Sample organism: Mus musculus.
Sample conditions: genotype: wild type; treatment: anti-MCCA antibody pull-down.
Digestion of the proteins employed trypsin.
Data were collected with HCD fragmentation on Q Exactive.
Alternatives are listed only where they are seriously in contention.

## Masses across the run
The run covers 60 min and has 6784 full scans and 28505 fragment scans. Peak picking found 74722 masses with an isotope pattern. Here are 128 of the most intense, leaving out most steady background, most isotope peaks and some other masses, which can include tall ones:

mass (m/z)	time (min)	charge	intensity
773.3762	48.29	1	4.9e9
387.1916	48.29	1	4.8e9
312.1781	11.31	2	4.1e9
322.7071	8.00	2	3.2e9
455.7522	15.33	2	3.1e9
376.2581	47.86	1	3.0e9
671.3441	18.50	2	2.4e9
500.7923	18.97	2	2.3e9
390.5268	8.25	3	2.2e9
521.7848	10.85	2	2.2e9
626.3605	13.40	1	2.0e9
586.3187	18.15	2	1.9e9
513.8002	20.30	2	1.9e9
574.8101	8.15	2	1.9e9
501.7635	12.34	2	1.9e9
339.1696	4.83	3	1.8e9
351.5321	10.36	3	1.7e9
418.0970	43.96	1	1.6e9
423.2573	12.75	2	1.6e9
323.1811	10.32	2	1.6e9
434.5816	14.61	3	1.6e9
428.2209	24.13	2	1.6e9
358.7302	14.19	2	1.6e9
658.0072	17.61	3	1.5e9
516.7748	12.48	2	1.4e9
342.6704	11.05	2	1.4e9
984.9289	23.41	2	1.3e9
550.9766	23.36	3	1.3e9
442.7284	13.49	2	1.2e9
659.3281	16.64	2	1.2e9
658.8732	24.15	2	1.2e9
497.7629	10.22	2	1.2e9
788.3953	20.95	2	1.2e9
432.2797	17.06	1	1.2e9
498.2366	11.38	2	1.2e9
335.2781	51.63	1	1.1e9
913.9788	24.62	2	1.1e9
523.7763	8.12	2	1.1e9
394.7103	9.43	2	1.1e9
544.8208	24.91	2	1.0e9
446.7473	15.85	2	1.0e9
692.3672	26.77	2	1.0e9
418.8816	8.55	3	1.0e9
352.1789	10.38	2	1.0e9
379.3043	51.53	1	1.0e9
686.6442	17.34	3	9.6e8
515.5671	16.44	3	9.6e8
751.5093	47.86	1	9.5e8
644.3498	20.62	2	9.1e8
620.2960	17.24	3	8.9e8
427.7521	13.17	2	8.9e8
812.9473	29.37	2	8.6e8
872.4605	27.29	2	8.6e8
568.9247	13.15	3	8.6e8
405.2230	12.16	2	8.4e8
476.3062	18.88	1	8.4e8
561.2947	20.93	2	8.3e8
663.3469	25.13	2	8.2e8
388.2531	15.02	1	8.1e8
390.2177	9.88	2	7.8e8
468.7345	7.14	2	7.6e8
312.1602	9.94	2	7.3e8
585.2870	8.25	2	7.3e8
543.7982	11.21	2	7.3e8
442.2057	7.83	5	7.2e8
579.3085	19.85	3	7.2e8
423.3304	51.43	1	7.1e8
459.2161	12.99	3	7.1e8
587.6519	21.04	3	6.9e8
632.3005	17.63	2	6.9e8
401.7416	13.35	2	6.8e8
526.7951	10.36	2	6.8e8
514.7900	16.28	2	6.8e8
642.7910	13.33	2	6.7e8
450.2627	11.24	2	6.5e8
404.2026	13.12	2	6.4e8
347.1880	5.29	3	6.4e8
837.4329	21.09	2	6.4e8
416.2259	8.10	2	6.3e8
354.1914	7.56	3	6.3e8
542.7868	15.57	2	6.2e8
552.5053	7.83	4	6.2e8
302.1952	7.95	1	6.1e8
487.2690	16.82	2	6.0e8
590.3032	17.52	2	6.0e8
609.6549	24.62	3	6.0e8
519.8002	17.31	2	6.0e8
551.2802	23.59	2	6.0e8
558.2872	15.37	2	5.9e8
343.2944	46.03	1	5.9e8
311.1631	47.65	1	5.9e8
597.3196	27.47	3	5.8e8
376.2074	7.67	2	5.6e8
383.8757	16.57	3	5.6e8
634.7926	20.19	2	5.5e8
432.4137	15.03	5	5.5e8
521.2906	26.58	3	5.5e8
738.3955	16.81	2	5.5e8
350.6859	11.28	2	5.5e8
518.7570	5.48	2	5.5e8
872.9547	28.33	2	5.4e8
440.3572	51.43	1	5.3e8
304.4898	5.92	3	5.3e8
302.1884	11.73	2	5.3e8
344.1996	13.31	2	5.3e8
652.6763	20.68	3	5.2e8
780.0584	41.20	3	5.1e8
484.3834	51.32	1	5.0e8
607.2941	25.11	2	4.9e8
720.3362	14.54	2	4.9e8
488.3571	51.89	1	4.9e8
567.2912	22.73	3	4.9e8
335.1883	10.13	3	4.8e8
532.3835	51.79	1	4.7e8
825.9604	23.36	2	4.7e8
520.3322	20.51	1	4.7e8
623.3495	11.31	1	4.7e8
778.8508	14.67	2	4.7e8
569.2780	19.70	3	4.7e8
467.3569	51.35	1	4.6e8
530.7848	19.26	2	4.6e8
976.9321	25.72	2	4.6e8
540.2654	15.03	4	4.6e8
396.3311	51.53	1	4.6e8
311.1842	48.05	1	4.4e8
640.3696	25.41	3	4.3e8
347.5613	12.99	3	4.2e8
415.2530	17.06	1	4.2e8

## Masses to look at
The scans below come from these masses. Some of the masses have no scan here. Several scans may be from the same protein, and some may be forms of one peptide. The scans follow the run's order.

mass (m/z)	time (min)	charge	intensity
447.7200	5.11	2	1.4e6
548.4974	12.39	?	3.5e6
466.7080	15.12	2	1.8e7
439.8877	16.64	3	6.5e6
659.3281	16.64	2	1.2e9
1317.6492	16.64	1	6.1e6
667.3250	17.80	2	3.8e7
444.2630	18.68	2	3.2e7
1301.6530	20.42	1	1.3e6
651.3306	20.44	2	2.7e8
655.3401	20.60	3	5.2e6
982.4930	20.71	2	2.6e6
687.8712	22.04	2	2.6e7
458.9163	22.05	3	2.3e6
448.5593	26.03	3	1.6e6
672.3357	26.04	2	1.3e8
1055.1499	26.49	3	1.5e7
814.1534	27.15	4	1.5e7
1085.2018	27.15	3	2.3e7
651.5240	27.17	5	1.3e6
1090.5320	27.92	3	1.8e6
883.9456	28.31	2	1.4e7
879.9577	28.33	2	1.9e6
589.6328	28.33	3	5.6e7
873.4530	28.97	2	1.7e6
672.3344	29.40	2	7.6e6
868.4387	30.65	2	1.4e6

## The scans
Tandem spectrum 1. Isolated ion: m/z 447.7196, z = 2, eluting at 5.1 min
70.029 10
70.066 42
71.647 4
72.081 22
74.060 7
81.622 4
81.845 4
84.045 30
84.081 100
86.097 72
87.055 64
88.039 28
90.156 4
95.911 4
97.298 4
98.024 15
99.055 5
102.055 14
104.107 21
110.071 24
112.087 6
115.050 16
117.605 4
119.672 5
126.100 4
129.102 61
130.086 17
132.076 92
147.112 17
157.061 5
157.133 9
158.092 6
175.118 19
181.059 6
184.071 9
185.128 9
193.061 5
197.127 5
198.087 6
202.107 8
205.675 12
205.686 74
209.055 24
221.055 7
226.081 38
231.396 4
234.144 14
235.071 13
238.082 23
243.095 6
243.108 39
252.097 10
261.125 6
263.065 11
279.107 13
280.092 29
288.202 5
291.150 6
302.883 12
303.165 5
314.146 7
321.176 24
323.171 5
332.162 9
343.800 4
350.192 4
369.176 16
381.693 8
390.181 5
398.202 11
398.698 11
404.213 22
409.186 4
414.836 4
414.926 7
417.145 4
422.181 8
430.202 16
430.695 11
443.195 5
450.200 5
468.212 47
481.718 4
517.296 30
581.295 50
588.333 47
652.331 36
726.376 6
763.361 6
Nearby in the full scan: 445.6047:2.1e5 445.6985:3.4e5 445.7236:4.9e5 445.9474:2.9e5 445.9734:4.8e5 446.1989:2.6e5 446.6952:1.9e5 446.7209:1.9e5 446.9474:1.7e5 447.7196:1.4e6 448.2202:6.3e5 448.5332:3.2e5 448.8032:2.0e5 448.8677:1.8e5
Candidate: NQAIM(+15.99)SSK
Confidence: 99%
Peak annotations: 84.045 is Q-NH3 immonium, 84.081 is K-NH3 immonium, 86.097 is L/I immonium, 87.055 is a_1, 129.102 is y_1-H2O, 130.086 is y_1-NH3, 147.112 is y_1, 226.081 is b_2-NH3, 234.144 is y_2, 243.108 is b_2, 291.150 is y_5^2, 303.165 is y_3-H2O, 314.146 is b_3, 321.176 is y_3, 332.162 is internal AIM(+15.99), 381.693 is y_7-H2O^2, 404.213 is y_4-CH4SO, 450.200 is y_4-H2O, 468.212 is y_4, 517.296 is y_5-CH4SO, 581.295 is y_5, 588.333 is y_6-CH4SO, 652.331 is y_6, 763.361 is y_7-NH3

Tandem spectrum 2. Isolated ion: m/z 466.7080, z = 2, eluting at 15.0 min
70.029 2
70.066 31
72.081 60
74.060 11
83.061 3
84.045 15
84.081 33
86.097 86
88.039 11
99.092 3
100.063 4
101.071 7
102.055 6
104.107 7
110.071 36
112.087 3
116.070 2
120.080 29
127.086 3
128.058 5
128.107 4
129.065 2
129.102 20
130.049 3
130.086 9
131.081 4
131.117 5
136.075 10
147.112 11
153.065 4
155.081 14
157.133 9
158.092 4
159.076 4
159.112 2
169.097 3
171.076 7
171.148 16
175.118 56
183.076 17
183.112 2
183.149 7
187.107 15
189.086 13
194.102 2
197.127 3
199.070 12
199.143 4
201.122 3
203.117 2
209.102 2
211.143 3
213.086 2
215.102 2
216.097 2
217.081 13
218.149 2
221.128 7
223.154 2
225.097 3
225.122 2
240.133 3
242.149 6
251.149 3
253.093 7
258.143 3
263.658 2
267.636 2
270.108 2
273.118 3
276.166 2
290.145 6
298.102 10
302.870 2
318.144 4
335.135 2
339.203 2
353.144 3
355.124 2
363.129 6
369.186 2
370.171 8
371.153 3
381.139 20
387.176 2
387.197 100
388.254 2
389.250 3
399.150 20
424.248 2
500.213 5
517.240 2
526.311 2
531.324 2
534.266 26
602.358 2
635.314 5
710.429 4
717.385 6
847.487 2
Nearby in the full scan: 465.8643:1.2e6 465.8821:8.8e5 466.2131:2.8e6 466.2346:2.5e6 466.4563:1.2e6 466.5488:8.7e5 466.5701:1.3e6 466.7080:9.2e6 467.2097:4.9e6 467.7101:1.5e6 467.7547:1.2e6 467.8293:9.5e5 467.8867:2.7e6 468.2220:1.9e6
Candidate: (-17.03)-QADTFPDR
Confidence: 99%
Peak annotations: 70.066 is P immonium, 74.060 is T immonium, 84.045 is a_1, 88.039 is D immonium, 101.071 is Q immonium, 112.087 is R-NH3 immonium, 120.080 is F immonium, 155.081 is a_2, 158.092 is y_1-NH3, 175.118 is y_1, 183.076 is b_2, 267.636 is y_4^2, 270.108 is a_3, 273.118 is y_2-NH3, 290.145 is y_2, 298.102 is b_3, 369.186 is y_3-H2O, 370.171 is y_3-NH3, 371.153 is a_4, 381.139 is b_4-H2O, 387.197 is y_3, 399.150 is b_4, 517.240 is y_4-NH3, 534.266 is y_4, 635.314 is y_5

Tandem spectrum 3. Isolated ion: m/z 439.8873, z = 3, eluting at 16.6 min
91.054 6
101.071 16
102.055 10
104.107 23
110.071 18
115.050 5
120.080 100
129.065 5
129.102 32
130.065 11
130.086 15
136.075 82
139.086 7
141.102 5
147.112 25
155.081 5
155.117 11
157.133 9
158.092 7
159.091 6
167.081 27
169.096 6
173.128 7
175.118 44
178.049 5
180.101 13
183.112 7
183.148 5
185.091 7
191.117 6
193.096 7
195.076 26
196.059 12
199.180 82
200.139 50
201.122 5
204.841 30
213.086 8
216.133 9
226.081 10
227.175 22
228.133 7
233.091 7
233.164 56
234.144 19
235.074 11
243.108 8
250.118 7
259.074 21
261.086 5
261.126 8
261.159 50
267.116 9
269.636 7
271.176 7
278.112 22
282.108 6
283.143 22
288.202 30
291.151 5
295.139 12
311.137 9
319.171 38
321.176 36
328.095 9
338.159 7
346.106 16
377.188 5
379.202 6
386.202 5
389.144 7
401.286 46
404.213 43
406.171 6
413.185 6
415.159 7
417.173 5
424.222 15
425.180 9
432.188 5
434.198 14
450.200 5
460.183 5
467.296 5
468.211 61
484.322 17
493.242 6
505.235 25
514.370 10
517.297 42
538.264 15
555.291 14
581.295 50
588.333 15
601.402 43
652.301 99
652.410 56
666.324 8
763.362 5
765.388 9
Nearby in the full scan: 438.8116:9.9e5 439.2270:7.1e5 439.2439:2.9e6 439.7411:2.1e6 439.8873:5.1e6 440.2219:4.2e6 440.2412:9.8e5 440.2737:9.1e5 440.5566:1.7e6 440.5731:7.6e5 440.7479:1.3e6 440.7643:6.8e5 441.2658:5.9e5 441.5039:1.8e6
Against scan 1, the neutral mass is about 423.22 Da heavier. The peaks in common include scan 1's y_1, y_2, y_3, y_4, y_5 and y_5^2. Shifted by that mass: that scan's b_2 to 666.324 (b_5 here).
Candidate: IFYNQAIM(+15.99)SSK
Confidence: 99%
Peak annotations: 101.071 is Q immonium, 120.080 is F immonium, 129.102 is y_1-H2O, 130.086 is y_1-NH3, 136.075 is Y immonium, 147.112 is y_1, 216.133 is y_2-H2O, 233.164 is a_2, 234.144 is y_2, 261.159 is b_2, 291.151 is y_5^2, 321.176 is y_3, 404.213 is y_4-CH4SO, 406.171 is internal YNQ, 424.222 is b_3, 425.180 is internal FYN, 450.200 is y_4-H2O, 468.211 is y_4, 517.297 is y_5-CH4SO, 538.264 is b_4, 581.295 is y_5, 588.333 is y_6-CH4SO, 666.324 is b_5, 763.362 is y_7-NH3

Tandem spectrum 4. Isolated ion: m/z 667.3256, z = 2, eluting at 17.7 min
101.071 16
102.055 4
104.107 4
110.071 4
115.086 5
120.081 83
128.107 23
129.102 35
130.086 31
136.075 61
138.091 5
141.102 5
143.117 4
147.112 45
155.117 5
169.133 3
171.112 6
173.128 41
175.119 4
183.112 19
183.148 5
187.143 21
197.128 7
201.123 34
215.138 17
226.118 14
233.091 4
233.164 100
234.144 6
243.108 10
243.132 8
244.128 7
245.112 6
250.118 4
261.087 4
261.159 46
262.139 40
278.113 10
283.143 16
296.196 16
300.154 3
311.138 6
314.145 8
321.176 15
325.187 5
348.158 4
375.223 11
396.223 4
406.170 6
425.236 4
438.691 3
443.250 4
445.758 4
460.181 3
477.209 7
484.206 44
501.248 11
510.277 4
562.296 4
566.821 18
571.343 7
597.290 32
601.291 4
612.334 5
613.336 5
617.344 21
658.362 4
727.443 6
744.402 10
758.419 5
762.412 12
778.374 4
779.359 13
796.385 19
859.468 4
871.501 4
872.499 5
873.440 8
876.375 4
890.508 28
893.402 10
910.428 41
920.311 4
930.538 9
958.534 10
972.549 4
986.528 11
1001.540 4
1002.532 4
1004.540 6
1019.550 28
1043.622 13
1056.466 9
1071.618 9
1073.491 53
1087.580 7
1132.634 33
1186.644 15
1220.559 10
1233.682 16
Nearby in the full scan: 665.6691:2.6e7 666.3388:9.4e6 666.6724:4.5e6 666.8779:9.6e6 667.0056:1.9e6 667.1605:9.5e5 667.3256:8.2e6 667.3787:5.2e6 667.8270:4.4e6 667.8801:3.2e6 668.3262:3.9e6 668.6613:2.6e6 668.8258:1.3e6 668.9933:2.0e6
Relative to scan 3, the neutral mass is about 16.00 Da heavier. Recurring here: scan 3's b_2, y_1, y_2 and y_3. Moved by the same mass: that scan's y_4 to 484.206, y_5 to 597.290.
Candidate: IFYNQAIM(+31.99)SSK
Confidence: 90%
Peak annotations: 101.071 is Q immonium, 120.081 is F immonium, 129.102 is y_1-H2O, 130.086 is y_1-NH3, 136.075 is Y immonium, 147.112 is y_1, 233.164 is a_2, 234.144 is y_2, 243.108 is internal NQ, 250.118 is internal YN-CO, 261.159 is b_2, 278.113 is internal YN, 283.143 is internal FY-CO, 311.138 is internal FY, 314.145 is internal NQA, 321.176 is y_3, 348.158 is internal AIM(+31.99), 396.223 is a_3, 406.170 is internal YNQ, 477.209 is internal YNQA, 484.206 is y_4, 597.290 is y_5, 778.374 is y_7-H2O, 779.359 is y_7-NH3, 796.385 is y_7, 893.402 is y_8-NH3, 910.428 is y_8, 1056.466 is y_9-NH3, 1073.491 is y_9, 1220.559 is y_10

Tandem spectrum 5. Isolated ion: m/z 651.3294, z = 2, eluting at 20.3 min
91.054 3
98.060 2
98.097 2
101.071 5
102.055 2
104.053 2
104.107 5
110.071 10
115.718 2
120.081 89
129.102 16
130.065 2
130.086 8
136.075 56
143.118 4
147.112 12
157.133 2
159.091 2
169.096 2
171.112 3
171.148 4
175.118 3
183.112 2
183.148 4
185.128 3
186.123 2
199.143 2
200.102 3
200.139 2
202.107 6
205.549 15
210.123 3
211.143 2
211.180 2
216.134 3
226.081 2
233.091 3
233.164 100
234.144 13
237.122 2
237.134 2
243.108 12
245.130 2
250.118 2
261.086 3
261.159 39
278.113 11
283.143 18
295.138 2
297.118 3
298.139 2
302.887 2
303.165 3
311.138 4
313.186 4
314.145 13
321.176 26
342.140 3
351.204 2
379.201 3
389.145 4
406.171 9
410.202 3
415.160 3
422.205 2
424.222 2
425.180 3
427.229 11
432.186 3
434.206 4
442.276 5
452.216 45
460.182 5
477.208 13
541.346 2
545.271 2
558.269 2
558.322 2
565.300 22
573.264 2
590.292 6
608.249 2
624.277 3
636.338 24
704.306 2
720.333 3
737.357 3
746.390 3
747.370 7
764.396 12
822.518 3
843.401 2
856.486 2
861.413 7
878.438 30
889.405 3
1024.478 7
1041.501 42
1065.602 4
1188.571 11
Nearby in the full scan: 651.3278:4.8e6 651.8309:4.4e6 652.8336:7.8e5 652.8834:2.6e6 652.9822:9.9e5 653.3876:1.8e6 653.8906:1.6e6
Compared with scan 3, this peptide measures about 16.00 Da lighter. The peaks in common include that scan's b_2, b_3, y_1, y_2 and y_3. Moved by the same mass: scan 3's y_4 to 452.216, y_5 to 565.300.
Candidate: IFYNQAIMSSK
Confidence: 99%
Peak annotations: 101.071 is Q immonium, 104.053 is M immonium, 120.081 is F immonium, 129.102 is y_1-H2O, 130.086 is y_1-NH3, 136.075 is Y immonium, 147.112 is y_1, 157.133 is internal AI-CO, 185.128 is internal AI, 200.102 is internal QA, 216.134 is y_2-H2O, 233.164 is a_2, 234.144 is y_2, 243.108 is internal NQ, 245.130 is internal IM, 250.118 is internal YN-CO, 261.159 is b_2, 278.113 is internal YN, 283.143 is internal FY-CO, 303.165 is y_3-H2O, 311.138 is internal FY, 313.186 is internal QAI, 314.145 is internal NQA, 321.176 is y_3, 406.171 is internal YNQ, 424.222 is b_3, 425.180 is internal FYN, 427.229 is internal NQAI, 434.206 is y_4-H2O, 452.216 is y_4, 477.208 is internal YNQA, 565.300 is y_5, 636.338 is y_6, 720.333 is b_6-NH3, 737.357 is b_6, 746.390 is y_7-H2O, 747.370 is y_7-NH3, 764.396 is y_7, 861.413 is y_8-NH3, 878.438 is y_8, 1024.478 is y_9-NH3, 1041.501 is y_9, 1188.571 is y_10

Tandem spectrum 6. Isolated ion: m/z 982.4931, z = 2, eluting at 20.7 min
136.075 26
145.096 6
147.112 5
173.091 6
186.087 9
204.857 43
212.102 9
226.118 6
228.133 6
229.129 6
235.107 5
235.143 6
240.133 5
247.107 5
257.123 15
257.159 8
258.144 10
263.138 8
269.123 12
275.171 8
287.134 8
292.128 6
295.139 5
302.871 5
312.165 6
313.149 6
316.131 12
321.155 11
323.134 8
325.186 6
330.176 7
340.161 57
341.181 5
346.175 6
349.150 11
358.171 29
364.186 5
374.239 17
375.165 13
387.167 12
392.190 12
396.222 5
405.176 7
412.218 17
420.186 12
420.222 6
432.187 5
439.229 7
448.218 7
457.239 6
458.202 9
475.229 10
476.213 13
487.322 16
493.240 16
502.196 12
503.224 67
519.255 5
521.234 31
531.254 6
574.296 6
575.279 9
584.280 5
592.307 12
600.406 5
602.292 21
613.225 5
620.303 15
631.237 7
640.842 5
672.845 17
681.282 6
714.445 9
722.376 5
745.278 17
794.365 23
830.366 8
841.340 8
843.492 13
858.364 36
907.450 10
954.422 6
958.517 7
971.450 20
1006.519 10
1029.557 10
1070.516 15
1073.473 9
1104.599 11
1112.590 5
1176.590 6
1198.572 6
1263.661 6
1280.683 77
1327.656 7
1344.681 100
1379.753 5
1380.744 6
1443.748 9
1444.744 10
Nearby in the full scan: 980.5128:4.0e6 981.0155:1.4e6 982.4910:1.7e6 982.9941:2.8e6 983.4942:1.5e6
Candidate: TAGGAYVPAM(+15.99)ADENIIVQK
Confidence: 98%
Peak annotations: 136.075 is Y immonium, 145.096 is a_2, 147.112 is y_1, 173.091 is b_2, 186.087 is internal AGG, 212.102 is b_3-H2O, 228.133 is internal NI, 235.107 is internal AY, 235.143 is internal YV-CO, 257.123 is internal AGGA, 257.159 is y_2-H2O, 258.144 is y_2-NH3, 263.138 is internal YV, 269.123 is b_4-H2O, 275.171 is y_2, 287.134 is b_4, 292.128 is internal GAY, 316.131 is internal PAM(+15.99), 330.176 is a_5, 340.161 is b_5-H2O, 349.150 is internal GGAY, 358.171 is b_5, 374.239 is y_3, 387.167 is internal PAM(+15.99)A, 487.322 is y_4, 493.240 is a_6, 502.196 is internal PAM(+15.99)AD, 503.224 is b_6-H2O, 521.234 is b_6, 592.307 is a_7, 600.406 is y_5, 602.292 is b_7-H2O, 620.303 is b_7, 631.237 is internal PAM(+15.99)ADE, 640.842 is y_12-CH4SO^2, 672.845 is y_12^2, 714.445 is y_6, 722.376 is y_13^2, 843.492 is y_7, 958.517 is y_8, 1029.557 is y_9, 1112.590 is y_10-CH4SO, 1176.590 is y_10, 1280.683 is y_12-CH4SO, 1327.656 is y_12-NH3, 1344.681 is y_12, 1379.753 is y_13-CH4SO, 1443.748 is y_13, 1444.744 is y_13+i

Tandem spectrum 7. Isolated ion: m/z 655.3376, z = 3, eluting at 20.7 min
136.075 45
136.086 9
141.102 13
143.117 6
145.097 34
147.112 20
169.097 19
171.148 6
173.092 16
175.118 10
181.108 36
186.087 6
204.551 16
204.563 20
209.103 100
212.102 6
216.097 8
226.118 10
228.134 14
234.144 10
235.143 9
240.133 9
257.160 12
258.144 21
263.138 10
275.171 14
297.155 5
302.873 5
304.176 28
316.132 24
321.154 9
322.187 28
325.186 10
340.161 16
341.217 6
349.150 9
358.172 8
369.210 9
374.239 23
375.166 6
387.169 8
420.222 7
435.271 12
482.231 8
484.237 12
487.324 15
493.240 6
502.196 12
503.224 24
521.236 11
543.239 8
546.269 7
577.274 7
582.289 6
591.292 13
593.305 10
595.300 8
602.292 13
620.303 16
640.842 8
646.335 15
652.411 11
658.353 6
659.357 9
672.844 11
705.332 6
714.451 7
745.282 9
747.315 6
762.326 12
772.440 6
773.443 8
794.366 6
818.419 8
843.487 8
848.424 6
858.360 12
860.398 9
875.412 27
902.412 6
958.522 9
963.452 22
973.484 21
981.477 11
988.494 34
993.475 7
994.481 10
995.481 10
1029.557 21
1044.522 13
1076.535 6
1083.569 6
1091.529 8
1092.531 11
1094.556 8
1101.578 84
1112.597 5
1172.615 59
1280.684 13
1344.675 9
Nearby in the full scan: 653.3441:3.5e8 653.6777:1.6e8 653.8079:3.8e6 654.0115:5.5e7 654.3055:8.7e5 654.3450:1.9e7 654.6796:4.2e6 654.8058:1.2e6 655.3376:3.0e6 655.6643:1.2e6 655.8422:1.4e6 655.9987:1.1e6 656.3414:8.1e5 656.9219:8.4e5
The same neutral mass as scan 6, at another charge and at about the same time. The peaks in common include scan 6's y_3, y_4, y_6, y_7, y_8, y_9, y_12 and y_12^2.
Candidate: TAGGAYVPAM(+15.99)ADENIIVQK
Confidence: 80%
Next best: TAGGAYVP(+15.99)AMADENIIVQK, probability 10%
Peak annotations under the best match: 136.075 is Y immonium, 145.097 is a_2, 147.112 is y_1, 173.092 is b_2, 186.087 is internal AGG, 212.102 is b_3-H2O, 257.160 is y_2-H2O, 258.144 is y_2-NH3, 275.171 is y_2, 316.132 is internal PAM(+15.99), 340.161 is b_5-H2O, 341.217 is internal NII, 349.150 is internal GGAY, 358.172 is b_5, 374.239 is y_3, 387.169 is internal PAM(+15.99)A, 487.324 is y_4, 493.240 is a_6, 502.196 is internal PAM(+15.99)AD, 503.224 is b_6-H2O, 521.236 is b_6, 602.292 is b_7-H2O, 620.303 is b_7, 640.842 is y_12-CH4SO^2, 672.844 is y_12^2, 714.451 is y_6, 843.487 is y_7, 958.522 is y_8, 1029.557 is y_9, 1112.597 is y_10-CH4SO, 1280.684 is y_12-CH4SO, 1344.675 is y_12

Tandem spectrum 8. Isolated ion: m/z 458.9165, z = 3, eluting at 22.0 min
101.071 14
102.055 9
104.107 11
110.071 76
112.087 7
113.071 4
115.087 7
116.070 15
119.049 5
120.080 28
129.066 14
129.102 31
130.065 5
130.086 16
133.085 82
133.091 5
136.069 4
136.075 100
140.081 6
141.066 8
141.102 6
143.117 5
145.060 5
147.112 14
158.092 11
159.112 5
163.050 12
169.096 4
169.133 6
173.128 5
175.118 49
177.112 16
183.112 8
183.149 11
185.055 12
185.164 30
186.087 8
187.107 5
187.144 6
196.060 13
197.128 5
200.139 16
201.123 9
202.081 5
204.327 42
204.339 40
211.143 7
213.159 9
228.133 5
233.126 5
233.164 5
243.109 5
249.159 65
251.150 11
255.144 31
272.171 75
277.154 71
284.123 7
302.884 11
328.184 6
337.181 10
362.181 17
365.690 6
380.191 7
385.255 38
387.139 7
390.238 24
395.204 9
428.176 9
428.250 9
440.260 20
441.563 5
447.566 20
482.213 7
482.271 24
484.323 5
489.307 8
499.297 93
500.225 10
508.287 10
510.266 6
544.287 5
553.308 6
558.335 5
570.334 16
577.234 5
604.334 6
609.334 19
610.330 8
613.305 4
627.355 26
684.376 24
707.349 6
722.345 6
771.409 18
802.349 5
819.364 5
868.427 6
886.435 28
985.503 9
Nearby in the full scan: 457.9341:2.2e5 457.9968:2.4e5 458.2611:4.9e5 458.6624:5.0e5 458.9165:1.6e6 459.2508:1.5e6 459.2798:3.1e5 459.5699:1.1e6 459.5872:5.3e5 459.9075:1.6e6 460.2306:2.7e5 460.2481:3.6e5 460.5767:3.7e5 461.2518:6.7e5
Candidate: IYLVDSGGANLPR
Confidence: 99%
Peak annotations: 101.071 is internal GA-CO, 112.087 is R-NH3 immonium, 129.066 is internal GA, 136.075 is Y immonium, 145.060 is internal SG, 158.092 is y_1-NH3, 175.118 is y_1, 183.149 is internal LP-CO, 185.164 is internal LV-CO, 186.087 is internal AN, 200.139 is internal NL-CO, 202.081 is internal SGG, 211.143 is internal LP, 213.159 is internal LV, 228.133 is internal NL, 243.109 is internal GAN, 249.159 is a_2, 255.144 is y_2-NH3, 272.171 is y_2, 277.154 is b_2, 328.184 is internal LVD, 385.255 is y_3, 390.238 is b_3, 482.271 is y_4-NH3, 489.307 is b_4, 499.297 is y_4, 553.308 is y_5-NH3, 570.334 is y_5, 604.334 is b_5, 610.330 is y_6-NH3, 627.355 is y_6, 684.376 is y_7, 771.409 is y_8, 868.427 is y_9-H2O, 886.435 is y_9, 985.503 is y_10

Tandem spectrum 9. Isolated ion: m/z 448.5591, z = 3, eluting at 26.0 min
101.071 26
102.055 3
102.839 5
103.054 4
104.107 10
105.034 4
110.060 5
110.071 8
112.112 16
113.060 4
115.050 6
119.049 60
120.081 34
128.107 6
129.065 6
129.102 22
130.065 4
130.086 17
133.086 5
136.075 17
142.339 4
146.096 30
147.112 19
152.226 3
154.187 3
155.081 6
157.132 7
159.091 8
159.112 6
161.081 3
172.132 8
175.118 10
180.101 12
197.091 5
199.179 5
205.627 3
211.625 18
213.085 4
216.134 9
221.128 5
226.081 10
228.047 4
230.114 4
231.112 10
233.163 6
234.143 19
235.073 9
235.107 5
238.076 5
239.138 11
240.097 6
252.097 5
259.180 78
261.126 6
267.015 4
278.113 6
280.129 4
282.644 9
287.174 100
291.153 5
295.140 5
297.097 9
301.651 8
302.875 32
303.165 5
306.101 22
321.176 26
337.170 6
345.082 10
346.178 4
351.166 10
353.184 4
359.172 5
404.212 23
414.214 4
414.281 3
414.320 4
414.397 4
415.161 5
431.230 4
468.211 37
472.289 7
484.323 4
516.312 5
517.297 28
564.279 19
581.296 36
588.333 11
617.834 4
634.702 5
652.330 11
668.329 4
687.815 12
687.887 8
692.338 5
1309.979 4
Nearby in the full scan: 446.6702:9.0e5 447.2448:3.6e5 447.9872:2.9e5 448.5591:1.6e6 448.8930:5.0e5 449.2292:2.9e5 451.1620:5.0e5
Against scan 3, the neutral mass is about 26.02 Da heavier. The peaks in common include that scan's y_1, y_2, y_3, y_4, y_5 and y_5^2. Moved by the same mass: that scan's b_2 to 287.174, b_4 to 564.279, b_5 to 692.338.
Candidate: (+26.02)-IFYNQAIM(+15.99)SSK
Confidence: 85%
Peak annotations: 101.071 is Q immonium, 112.112 is a_1, 120.081 is F immonium, 129.102 is y_1-H2O, 130.086 is y_1-NH3, 136.075 is Y immonium, 147.112 is y_1, 216.134 is y_2-H2O, 234.143 is y_2, 235.073 is internal M(+15.99)S, 259.180 is a_2, 261.126 is internal IM(+15.99), 278.113 is internal YN, 287.174 is b_2, 291.153 is y_5^2, 303.165 is y_3-H2O, 321.176 is y_3, 404.212 is y_4-CH4SO, 468.211 is y_4, 517.297 is y_5-CH4SO, 564.279 is b_4, 581.296 is y_5, 588.333 is y_6-CH4SO, 652.330 is y_6, 692.338 is b_5

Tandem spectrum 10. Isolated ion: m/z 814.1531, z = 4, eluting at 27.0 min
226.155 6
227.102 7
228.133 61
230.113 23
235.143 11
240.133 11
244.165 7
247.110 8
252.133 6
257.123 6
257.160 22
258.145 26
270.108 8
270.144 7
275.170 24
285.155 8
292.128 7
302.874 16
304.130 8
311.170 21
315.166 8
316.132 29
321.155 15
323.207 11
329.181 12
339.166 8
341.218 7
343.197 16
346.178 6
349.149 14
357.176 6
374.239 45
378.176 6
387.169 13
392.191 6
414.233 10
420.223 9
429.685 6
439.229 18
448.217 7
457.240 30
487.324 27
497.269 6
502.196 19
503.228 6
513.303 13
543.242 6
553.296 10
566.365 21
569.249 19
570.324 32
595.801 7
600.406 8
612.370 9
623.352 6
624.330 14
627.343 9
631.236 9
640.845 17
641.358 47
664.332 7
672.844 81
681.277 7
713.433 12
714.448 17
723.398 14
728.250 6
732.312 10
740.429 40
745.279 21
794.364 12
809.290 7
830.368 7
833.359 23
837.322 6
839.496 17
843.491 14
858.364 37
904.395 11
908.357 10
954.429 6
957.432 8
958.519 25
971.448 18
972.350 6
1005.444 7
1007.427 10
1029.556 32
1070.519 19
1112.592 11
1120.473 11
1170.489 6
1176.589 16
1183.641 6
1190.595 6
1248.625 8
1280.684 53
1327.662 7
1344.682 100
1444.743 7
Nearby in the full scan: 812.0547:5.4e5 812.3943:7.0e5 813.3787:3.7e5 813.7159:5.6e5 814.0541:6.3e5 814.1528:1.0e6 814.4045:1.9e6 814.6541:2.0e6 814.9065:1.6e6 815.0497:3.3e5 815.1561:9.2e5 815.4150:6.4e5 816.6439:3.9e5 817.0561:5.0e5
Relative to scan 6, this peptide measures about 1289.61 Da heavier. The peaks in common include scan 6's y_5, y_6, y_7, y_8, y_9, y_10, y_12 and y_12^2.
Candidate: NITQIAVVM(+15.99)GSC(+57.02)TAGGAYVPAM(+15.99)ADENIIVQK
Confidence: 99%
Peak annotations: 228.133 is b_2, 230.113 is internal TQ, 244.165 is y_4^2, 247.110 is internal VM(+15.99), 257.123 is internal AGGA, 257.160 is y_2-H2O, 258.145 is y_2-NH3, 275.170 is y_2, 292.128 is internal GAY, 304.130 is internal VM(+15.99)G, 311.170 is b_3-H2O, 316.132 is internal PAM(+15.99), 329.181 is b_3, 339.166 is internal ENI-H2O, 341.218 is internal NII, 343.197 is internal ITQ, 346.178 is internal VVM(+15.99), 349.149 is internal GGAY, 357.176 is internal ENI, 374.239 is y_3, 387.169 is internal PAM(+15.99)A, 414.233 is internal TQIA, 439.229 is b_4-H2O, 457.240 is b_4, 487.324 is y_4, 502.196 is internal PAM(+15.99)AD, 553.296 is b_5-NH3, 570.324 is b_5, 600.406 is y_5, 623.352 is b_6-H2O, 631.236 is internal PAM(+15.99)ADE, 640.845 is y_12-CH4SO^2, 641.358 is b_6, 664.332 is y_12-NH3^2, 672.844 is y_12^2, 714.448 is y_6, 723.398 is b_7-NH3, 740.429 is b_7, 839.496 is b_8, 843.491 is y_7, 958.519 is y_8, 1029.556 is y_9, 1112.592 is y_10-CH4SO, 1176.589 is y_10, 1280.684 is y_12-CH4SO, 1327.662 is y_12-NH3, 1344.682 is y_12

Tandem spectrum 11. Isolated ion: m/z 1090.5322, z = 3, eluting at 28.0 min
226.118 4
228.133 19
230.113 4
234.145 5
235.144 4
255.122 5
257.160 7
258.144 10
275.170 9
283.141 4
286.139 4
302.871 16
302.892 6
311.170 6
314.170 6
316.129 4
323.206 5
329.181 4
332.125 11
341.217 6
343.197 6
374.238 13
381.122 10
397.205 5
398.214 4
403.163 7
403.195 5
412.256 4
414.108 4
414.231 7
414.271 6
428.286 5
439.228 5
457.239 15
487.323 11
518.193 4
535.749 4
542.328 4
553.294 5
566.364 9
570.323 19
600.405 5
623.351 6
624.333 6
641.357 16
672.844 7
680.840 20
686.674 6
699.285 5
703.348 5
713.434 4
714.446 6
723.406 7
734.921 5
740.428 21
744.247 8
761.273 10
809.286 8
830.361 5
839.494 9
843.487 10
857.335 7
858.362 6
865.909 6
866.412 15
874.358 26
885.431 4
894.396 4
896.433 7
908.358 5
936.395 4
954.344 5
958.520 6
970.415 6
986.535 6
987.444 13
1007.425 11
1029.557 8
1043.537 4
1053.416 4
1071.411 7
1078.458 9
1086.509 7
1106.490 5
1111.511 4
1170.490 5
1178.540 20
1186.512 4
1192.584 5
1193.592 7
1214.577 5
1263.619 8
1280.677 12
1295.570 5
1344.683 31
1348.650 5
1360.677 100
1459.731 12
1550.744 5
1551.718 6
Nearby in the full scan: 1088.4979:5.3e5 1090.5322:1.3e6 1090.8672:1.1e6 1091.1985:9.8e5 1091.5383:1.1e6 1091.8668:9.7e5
Compared with scan 10, the neutral mass is about 15.99 Da heavier. Shared peaks include scan 10's y_2, y_3, y_4, y_5, y_6, y_7, y_8 and y_9. Moved by the same mass, divided by the ion's charge: scan 10's y_10 to 1192.584, y_12 to 1360.677, y_12^2 to 680.840.
Candidate: NITQIAVVM(+15.99)GSC(+57.02)TAGGAYVPAM(+31.99)ADENIIVQK
Confidence: 90%
Peak annotations: 228.133 is b_2, 230.113 is internal TQ, 257.160 is y_2-H2O, 258.144 is y_2-NH3, 275.170 is y_2, 311.170 is b_3-H2O, 329.181 is b_3, 332.125 is internal PAM(+31.99), 341.217 is internal NII, 343.197 is internal ITQ, 374.238 is y_3, 403.163 is internal PAM(+31.99)A, 412.256 is internal QIAV, 414.231 is internal TQIA, 439.228 is b_4-H2O, 457.239 is b_4, 487.323 is y_4, 518.193 is internal PAM(+31.99)AD, 542.328 is a_5, 553.294 is b_5-NH3, 570.323 is b_5, 600.405 is y_5, 623.351 is b_6-H2O, 624.333 is b_6-NH3, 641.357 is b_6, 680.840 is y_12^2, 714.446 is y_6, 723.406 is b_7-NH3, 740.428 is b_7, 839.494 is b_8, 843.487 is y_7, 958.520 is y_8, 986.535 is b_9, 1029.557 is y_9, 1192.584 is y_10, 1193.592 is y_10+i, 1263.619 is y_11, 1360.677 is y_12, 1459.731 is y_13

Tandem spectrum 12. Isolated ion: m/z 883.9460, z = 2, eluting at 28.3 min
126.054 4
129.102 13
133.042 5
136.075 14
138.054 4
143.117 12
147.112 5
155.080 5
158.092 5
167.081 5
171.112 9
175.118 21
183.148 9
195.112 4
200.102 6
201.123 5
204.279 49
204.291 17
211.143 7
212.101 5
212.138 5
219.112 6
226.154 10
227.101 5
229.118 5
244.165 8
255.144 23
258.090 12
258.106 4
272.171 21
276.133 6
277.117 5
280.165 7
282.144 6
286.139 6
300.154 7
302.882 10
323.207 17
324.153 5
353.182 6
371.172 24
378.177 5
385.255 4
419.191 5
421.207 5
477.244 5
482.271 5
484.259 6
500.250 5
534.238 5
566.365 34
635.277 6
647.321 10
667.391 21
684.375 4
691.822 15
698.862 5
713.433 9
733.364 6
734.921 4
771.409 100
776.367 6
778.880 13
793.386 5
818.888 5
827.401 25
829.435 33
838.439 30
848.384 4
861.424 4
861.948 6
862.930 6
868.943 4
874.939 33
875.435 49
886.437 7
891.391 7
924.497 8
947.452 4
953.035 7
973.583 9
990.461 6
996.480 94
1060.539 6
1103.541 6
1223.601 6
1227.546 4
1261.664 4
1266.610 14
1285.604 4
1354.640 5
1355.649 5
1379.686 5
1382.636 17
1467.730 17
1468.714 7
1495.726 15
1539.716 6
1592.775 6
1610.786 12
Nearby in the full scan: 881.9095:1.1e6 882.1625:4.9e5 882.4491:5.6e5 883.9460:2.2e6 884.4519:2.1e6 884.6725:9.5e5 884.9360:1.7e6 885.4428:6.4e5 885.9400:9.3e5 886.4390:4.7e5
Relative to scan 8, the neutral mass is about 392.15 Da heavier. The peaks in common include that scan's y_1, y_2, y_3, y_7 and y_8. Moved by the same mass: scan 8's b_5 to 996.480 (b_8 here).
Candidate: LPC(+57.02)IYLVDSGGANLPR with a sodium ion in place of a proton (+21.982 Da); the site is not settled
Confidence: 90%
Peak annotations: 133.042 is C(cam) immonium, 136.075 is Y immonium, 158.092 is y_1-NH3, 175.118 is y_1, 183.148 is a_2, 211.143 is b_2, 255.144 is y_2-NH3, 258.090 is internal PC(+57.02), 272.171 is y_2, 371.172 is b_3, 385.255 is y_3, 482.271 is y_4-NH3, 484.259 is b_4, 534.238 is internal PC(+57.02)IY, 647.321 is b_5, 684.375 is y_7, 698.862 is y_13^2, 771.409 is y_8, 778.880 is y_14^2, 818.888 is y_15-NH3^2, 827.401 is y_15^2, 874.939 is precursor-H2O^2, 875.435 is precursor-NH3^2, 891.391 is y_9-NH3, 990.461 is y_10-NH3, 996.480 is b_8, 1103.541 is y_11-NH3, 1266.610 is y_12-NH3, 1354.640 is a_13, 1355.649 is a_13+i, 1379.686 is y_13-NH3, 1382.636 is b_13, 1467.730 is a_14, 1495.726 is b_14, 1539.716 is y_14-NH3, 1592.775 is b_15

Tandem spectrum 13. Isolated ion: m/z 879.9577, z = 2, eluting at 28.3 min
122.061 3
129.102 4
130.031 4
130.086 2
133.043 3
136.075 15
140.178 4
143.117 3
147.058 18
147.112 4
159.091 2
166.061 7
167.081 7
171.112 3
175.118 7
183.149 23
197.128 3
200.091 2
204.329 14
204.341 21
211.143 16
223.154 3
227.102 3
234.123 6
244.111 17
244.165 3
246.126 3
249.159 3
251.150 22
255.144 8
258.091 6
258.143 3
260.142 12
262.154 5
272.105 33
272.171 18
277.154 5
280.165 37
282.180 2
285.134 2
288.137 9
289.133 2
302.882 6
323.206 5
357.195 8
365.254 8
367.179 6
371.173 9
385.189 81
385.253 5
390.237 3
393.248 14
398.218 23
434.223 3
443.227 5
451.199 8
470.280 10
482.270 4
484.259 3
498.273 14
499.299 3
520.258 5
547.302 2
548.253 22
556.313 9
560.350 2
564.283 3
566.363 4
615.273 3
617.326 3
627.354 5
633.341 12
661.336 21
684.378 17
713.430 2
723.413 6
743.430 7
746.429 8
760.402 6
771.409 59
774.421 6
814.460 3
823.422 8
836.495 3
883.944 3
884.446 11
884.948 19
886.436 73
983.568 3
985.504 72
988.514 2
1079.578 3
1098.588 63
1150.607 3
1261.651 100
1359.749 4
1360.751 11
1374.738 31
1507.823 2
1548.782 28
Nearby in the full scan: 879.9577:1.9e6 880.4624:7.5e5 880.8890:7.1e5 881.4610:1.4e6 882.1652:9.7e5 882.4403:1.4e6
Relative to scan 12, the neutral mass is about 7.98 Da lighter. Recurring here: scan 12's b_2, y_1, y_2, y_3, y_7 and y_8. Moved by the same mass, divided by the ion's charge: that scan's b_8 to 988.514, y_15^2 to 823.422.
Candidate: LPC(+71.04)IYLVDSGGANLPR
Confidence: 90%
Peak annotations: 136.075 is Y immonium, 175.118 is y_1, 183.149 is a_2, 211.143 is b_2, 244.111 is internal PC(+71.04)-CO, 249.159 is internal IY-CO, 255.144 is y_2-NH3, 260.142 is internal C(+71.04)I-CO, 272.105 is internal PC(+71.04), 272.171 is y_2, 277.154 is internal IY, 288.137 is internal C(+71.04)I, 357.195 is a_3, 367.179 is b_3-H2O, 385.189 is b_3, 385.253 is y_3, 390.237 is internal IYL, 451.199 is internal C(+71.04)IY, 470.280 is a_4, 482.270 is y_4-NH3, 498.273 is b_4, 499.299 is y_4, 548.253 is internal PC(+71.04)IY, 564.283 is internal C(+71.04)IYL, 627.354 is y_6, 633.341 is a_5, 661.336 is b_5, 684.378 is y_7, 746.429 is a_6, 760.402 is internal PC(+71.04)IYLV, 771.409 is y_8, 774.421 is b_6, 823.422 is y_15^2, 886.436 is y_9, 985.504 is y_10, 988.514 is b_8, 1098.588 is y_11, 1261.651 is y_12, 1374.738 is y_13, 1548.782 is y_14

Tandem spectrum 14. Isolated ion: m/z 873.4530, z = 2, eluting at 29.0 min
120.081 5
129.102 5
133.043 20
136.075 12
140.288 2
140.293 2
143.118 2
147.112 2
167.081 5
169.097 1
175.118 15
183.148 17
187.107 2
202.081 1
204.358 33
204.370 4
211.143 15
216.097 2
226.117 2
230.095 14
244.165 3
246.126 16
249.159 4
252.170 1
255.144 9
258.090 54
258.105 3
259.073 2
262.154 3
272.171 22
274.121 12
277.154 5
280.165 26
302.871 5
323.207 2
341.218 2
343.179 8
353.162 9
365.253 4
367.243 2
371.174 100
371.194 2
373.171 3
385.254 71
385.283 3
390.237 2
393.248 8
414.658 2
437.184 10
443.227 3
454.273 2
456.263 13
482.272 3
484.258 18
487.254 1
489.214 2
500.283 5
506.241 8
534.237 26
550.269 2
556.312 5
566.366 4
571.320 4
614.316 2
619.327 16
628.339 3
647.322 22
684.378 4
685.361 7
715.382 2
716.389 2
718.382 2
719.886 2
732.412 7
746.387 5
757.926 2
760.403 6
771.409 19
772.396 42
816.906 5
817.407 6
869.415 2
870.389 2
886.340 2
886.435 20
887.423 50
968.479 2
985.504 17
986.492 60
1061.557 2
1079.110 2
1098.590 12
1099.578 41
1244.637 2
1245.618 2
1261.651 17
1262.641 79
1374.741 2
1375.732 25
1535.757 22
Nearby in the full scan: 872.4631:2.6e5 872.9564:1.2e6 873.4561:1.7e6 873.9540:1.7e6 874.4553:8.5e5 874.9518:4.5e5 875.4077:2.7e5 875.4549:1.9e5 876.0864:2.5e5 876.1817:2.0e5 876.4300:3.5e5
Against scan 13, this peptide measures about 13.01 Da lighter. The peaks in common include that scan's b_2, y_1, y_2 and y_3. Shifted by that mass, divided by the ion's charge: that scan's y_14 to 1535.757, y_15^2 to 816.906.
Candidate: LPC(+57.02)IYLVDSGGAN(+0.98)LPR
Confidence: 90%
Peak annotations: 133.043 is C(cam) immonium, 136.075 is Y immonium, 175.118 is y_1, 183.148 is a_2, 202.081 is internal SGG, 211.143 is b_2, 230.095 is internal PC(+57.02)-CO, 246.126 is internal C(+57.02)I-CO, 249.159 is internal IY-CO, 255.144 is y_2-NH3, 258.090 is internal PC(+57.02), 272.171 is y_2, 274.121 is internal C(+57.02)I, 277.154 is internal IY, 343.179 is a_3, 353.162 is b_3-H2O, 367.243 is y_3-H2O, 371.174 is b_3, 385.254 is y_3, 390.237 is internal IYL, 437.184 is internal C(+57.02)IY, 456.263 is a_4, 482.272 is y_4-H2O, 484.258 is b_4, 500.283 is y_4, 534.237 is internal PC(+57.02)IY, 550.269 is internal C(+57.02)IYL, 571.320 is y_5, 619.327 is a_5, 628.339 is y_6, 647.322 is b_5, 685.361 is y_7, 732.412 is a_6, 746.387 is internal PC(+57.02)IYLV, 760.403 is b_6, 772.396 is y_8, 816.906 is y_15^2, 817.407 is y_15^2+i, 869.415 is y_9-H2O, 870.389 is y_9-NH3, 887.423 is y_9, 968.479 is y_10-H2O, 986.492 is y_10, 1099.578 is y_11, 1244.637 is y_12-H2O, 1245.618 is y_12-NH3, 1262.641 is y_12, 1375.732 is y_13, 1535.757 is y_14

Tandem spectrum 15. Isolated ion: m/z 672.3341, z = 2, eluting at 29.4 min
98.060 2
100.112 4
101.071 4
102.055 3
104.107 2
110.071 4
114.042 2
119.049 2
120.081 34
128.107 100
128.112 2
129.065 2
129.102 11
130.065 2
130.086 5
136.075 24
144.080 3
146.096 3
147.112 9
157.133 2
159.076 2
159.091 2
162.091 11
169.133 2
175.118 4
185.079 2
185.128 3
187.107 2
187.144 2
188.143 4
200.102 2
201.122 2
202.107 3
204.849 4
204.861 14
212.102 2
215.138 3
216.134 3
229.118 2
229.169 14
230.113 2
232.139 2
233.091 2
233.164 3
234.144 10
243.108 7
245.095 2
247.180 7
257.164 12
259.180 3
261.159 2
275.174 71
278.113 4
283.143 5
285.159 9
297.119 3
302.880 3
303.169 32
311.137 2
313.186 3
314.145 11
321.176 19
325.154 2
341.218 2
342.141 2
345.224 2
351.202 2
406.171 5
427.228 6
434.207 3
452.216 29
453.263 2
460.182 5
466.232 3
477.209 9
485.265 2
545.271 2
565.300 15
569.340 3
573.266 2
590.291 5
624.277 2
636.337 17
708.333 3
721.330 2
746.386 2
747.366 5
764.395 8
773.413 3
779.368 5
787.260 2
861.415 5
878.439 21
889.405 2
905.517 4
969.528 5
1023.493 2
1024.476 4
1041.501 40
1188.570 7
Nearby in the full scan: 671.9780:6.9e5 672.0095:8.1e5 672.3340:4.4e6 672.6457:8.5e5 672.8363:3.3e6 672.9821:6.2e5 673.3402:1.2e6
Compared with scan 5, the neutral mass is about 42.01 Da heavier. The peaks in common include that scan's y_3, y_4, y_5, y_6, y_7, y_8, y_9 and y_10. Moved by the same mass: scan 5's b_2 to 303.169, b_3 to 466.232, b_6 to 779.368.
Candidate: (+42.01)-IFYNQAIMSSK
Confidence: 80%
Peak annotations: 101.071 is Q immonium, 120.081 is F immonium, 128.107 is a_1, 129.102 is y_1-H2O, 130.086 is y_1-NH3, 136.075 is Y immonium, 147.112 is y_1, 157.133 is internal AI-CO, 185.128 is internal AI, 200.102 is internal QA, 216.134 is y_2-H2O, 234.144 is y_2, 243.108 is internal NQ, 275.174 is a_2, 278.113 is internal YN, 283.143 is internal FY-CO, 285.159 is b_2-H2O, 303.169 is b_2, 311.137 is internal FY, 313.186 is internal QAI, 314.145 is internal NQA, 321.176 is y_3, 406.171 is internal YNQ, 427.228 is internal NQAI, 434.207 is y_4-H2O, 452.216 is y_4, 466.232 is b_3, 477.209 is internal YNQA, 565.300 is y_5, 636.337 is y_6, 708.333 is b_5, 746.386 is y_7-H2O, 747.366 is y_7-NH3, 764.395 is y_7, 779.368 is b_6, 861.415 is y_8-NH3, 878.439 is y_8, 1023.493 is b_8, 1024.476 is y_9-NH3, 1041.501 is y_9, 1188.570 is y_10

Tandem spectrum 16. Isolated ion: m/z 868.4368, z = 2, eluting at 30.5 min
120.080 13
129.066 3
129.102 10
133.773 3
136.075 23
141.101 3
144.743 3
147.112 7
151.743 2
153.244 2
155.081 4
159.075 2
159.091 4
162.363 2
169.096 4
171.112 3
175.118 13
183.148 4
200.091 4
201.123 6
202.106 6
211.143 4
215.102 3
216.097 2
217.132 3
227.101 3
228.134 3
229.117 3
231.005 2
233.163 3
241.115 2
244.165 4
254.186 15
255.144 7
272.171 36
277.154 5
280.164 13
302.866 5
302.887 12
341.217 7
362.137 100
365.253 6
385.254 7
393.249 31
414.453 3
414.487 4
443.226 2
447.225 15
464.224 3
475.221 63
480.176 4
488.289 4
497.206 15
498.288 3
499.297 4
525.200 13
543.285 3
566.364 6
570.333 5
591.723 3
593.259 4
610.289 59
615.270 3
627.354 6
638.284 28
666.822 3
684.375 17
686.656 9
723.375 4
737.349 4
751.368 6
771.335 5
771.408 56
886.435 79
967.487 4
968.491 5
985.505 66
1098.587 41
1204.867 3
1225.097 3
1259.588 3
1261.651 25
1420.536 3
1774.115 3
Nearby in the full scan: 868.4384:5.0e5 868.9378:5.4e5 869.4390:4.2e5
Compared with scan 14, the neutral mass is about 10.03 Da lighter. The peaks in common include scan 14's b_2, y_1, y_2 and y_3.
Candidate: LPC(+47.98)IYLVDSGGANLPR
Confidence: 90%
Peak annotations: 129.066 is internal GA, 136.075 is Y immonium, 175.118 is y_1, 183.148 is a_2, 211.143 is b_2, 215.102 is internal VD, 228.134 is internal NL, 255.144 is y_2-NH3, 272.171 is y_2, 277.154 is internal IY, 362.137 is b_3, 385.254 is y_3, 447.225 is a_4, 475.221 is b_4, 499.297 is y_4, 525.200 is internal PC(+47.98)IY, 570.333 is y_5, 610.289 is a_5, 627.354 is y_6, 638.284 is b_5, 684.375 is y_7, 723.375 is a_6, 737.349 is internal PC(+47.98)IYLV, 751.368 is b_6, 771.408 is y_8, 886.435 is y_9, 967.487 is y_10-H2O, 985.505 is y_10, 1098.587 is y_11, 1261.651 is y_12

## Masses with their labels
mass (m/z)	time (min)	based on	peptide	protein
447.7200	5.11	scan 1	NQAIM(+15.99)SSK	Mccc2
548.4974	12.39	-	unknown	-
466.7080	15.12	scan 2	(-17.03)-QADTFPDR	Mccc2
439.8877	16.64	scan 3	IFYNQAIM(+15.99)SSK	Mccc2
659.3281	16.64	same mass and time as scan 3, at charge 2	IFYNQAIM(+15.99)SSK	Mccc2
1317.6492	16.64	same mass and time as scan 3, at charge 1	IFYNQAIM(+15.99)SSK	Mccc2
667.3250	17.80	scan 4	IFYNQAIM(+31.99)SSK	Mccc2
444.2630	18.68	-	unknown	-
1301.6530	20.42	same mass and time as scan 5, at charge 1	IFYNQAIMSSK	Mccc2
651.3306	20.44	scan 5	IFYNQAIMSSK	Mccc2
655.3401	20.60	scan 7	TAGGAYVPAM(+15.99)ADENIIVQK (site uncertain)	Mccc2
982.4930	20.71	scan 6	TAGGAYVPAM(+15.99)ADENIIVQK	Mccc2
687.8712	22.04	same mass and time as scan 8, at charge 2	IYLVDSGGANLPR	Mccc2
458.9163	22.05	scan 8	IYLVDSGGANLPR	Mccc2
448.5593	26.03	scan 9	(+26.02)-IFYNQAIM(+15.99)SSK	Mccc2
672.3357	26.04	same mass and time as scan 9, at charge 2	(+26.02)-IFYNQAIM(+15.99)SSK	Mccc2
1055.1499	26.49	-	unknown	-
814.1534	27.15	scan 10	NITQIAVVM(+15.99)GSC(+57.02)TAGGAYVPAM(+15.99)ADENIIVQK	Mccc2
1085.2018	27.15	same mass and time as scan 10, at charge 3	NITQIAVVM(+15.99)GSC(+57.02)TAGGAYVPAM(+15.99)ADENIIVQK	Mccc2
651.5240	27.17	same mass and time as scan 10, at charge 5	NITQIAVVM(+15.99)GSC(+57.02)TAGGAYVPAM(+15.99)ADENIIVQK	Mccc2
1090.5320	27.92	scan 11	NITQIAVVM(+15.99)GSC(+57.02)TAGGAYVPAM(+31.99)ADENIIVQK	Mccc2
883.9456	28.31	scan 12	LPC(+57.02)IYLVDSGGANLPR with a sodium ion in place of a proton (+21.982 Da); the site is not settled	Mccc2
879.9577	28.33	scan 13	LPC(+71.04)IYLVDSGGANLPR	Mccc2
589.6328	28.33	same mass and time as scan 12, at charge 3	LPC(+57.02)IYLVDSGGANLPR and a sodium ion in place of a proton (+21.982 Da), position not fixed by the fragments	Mccc2
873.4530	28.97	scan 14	LPC(+57.02)IYLVDSGGAN(+0.98)LPR	Mccc2
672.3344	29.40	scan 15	(+42.01)-IFYNQAIMSSK (uncertain)	Mccc2, if the peptide is right
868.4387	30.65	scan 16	LPC(+47.98)IYLVDSGGANLPR	Mccc2

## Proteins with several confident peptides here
- Scans 1, 2, 3, 4, 5, 6, 7, 8, 9, 10, 11, 12, 13, 14 and 16: 7 peptides of Methylcrotonoyl-CoA carboxylase beta chain, mitochondrial (Mccc2, Q3ULD5). These scans cover residues 165-188 and 194-235 of its 563 residues. Scan 15 may belong here too.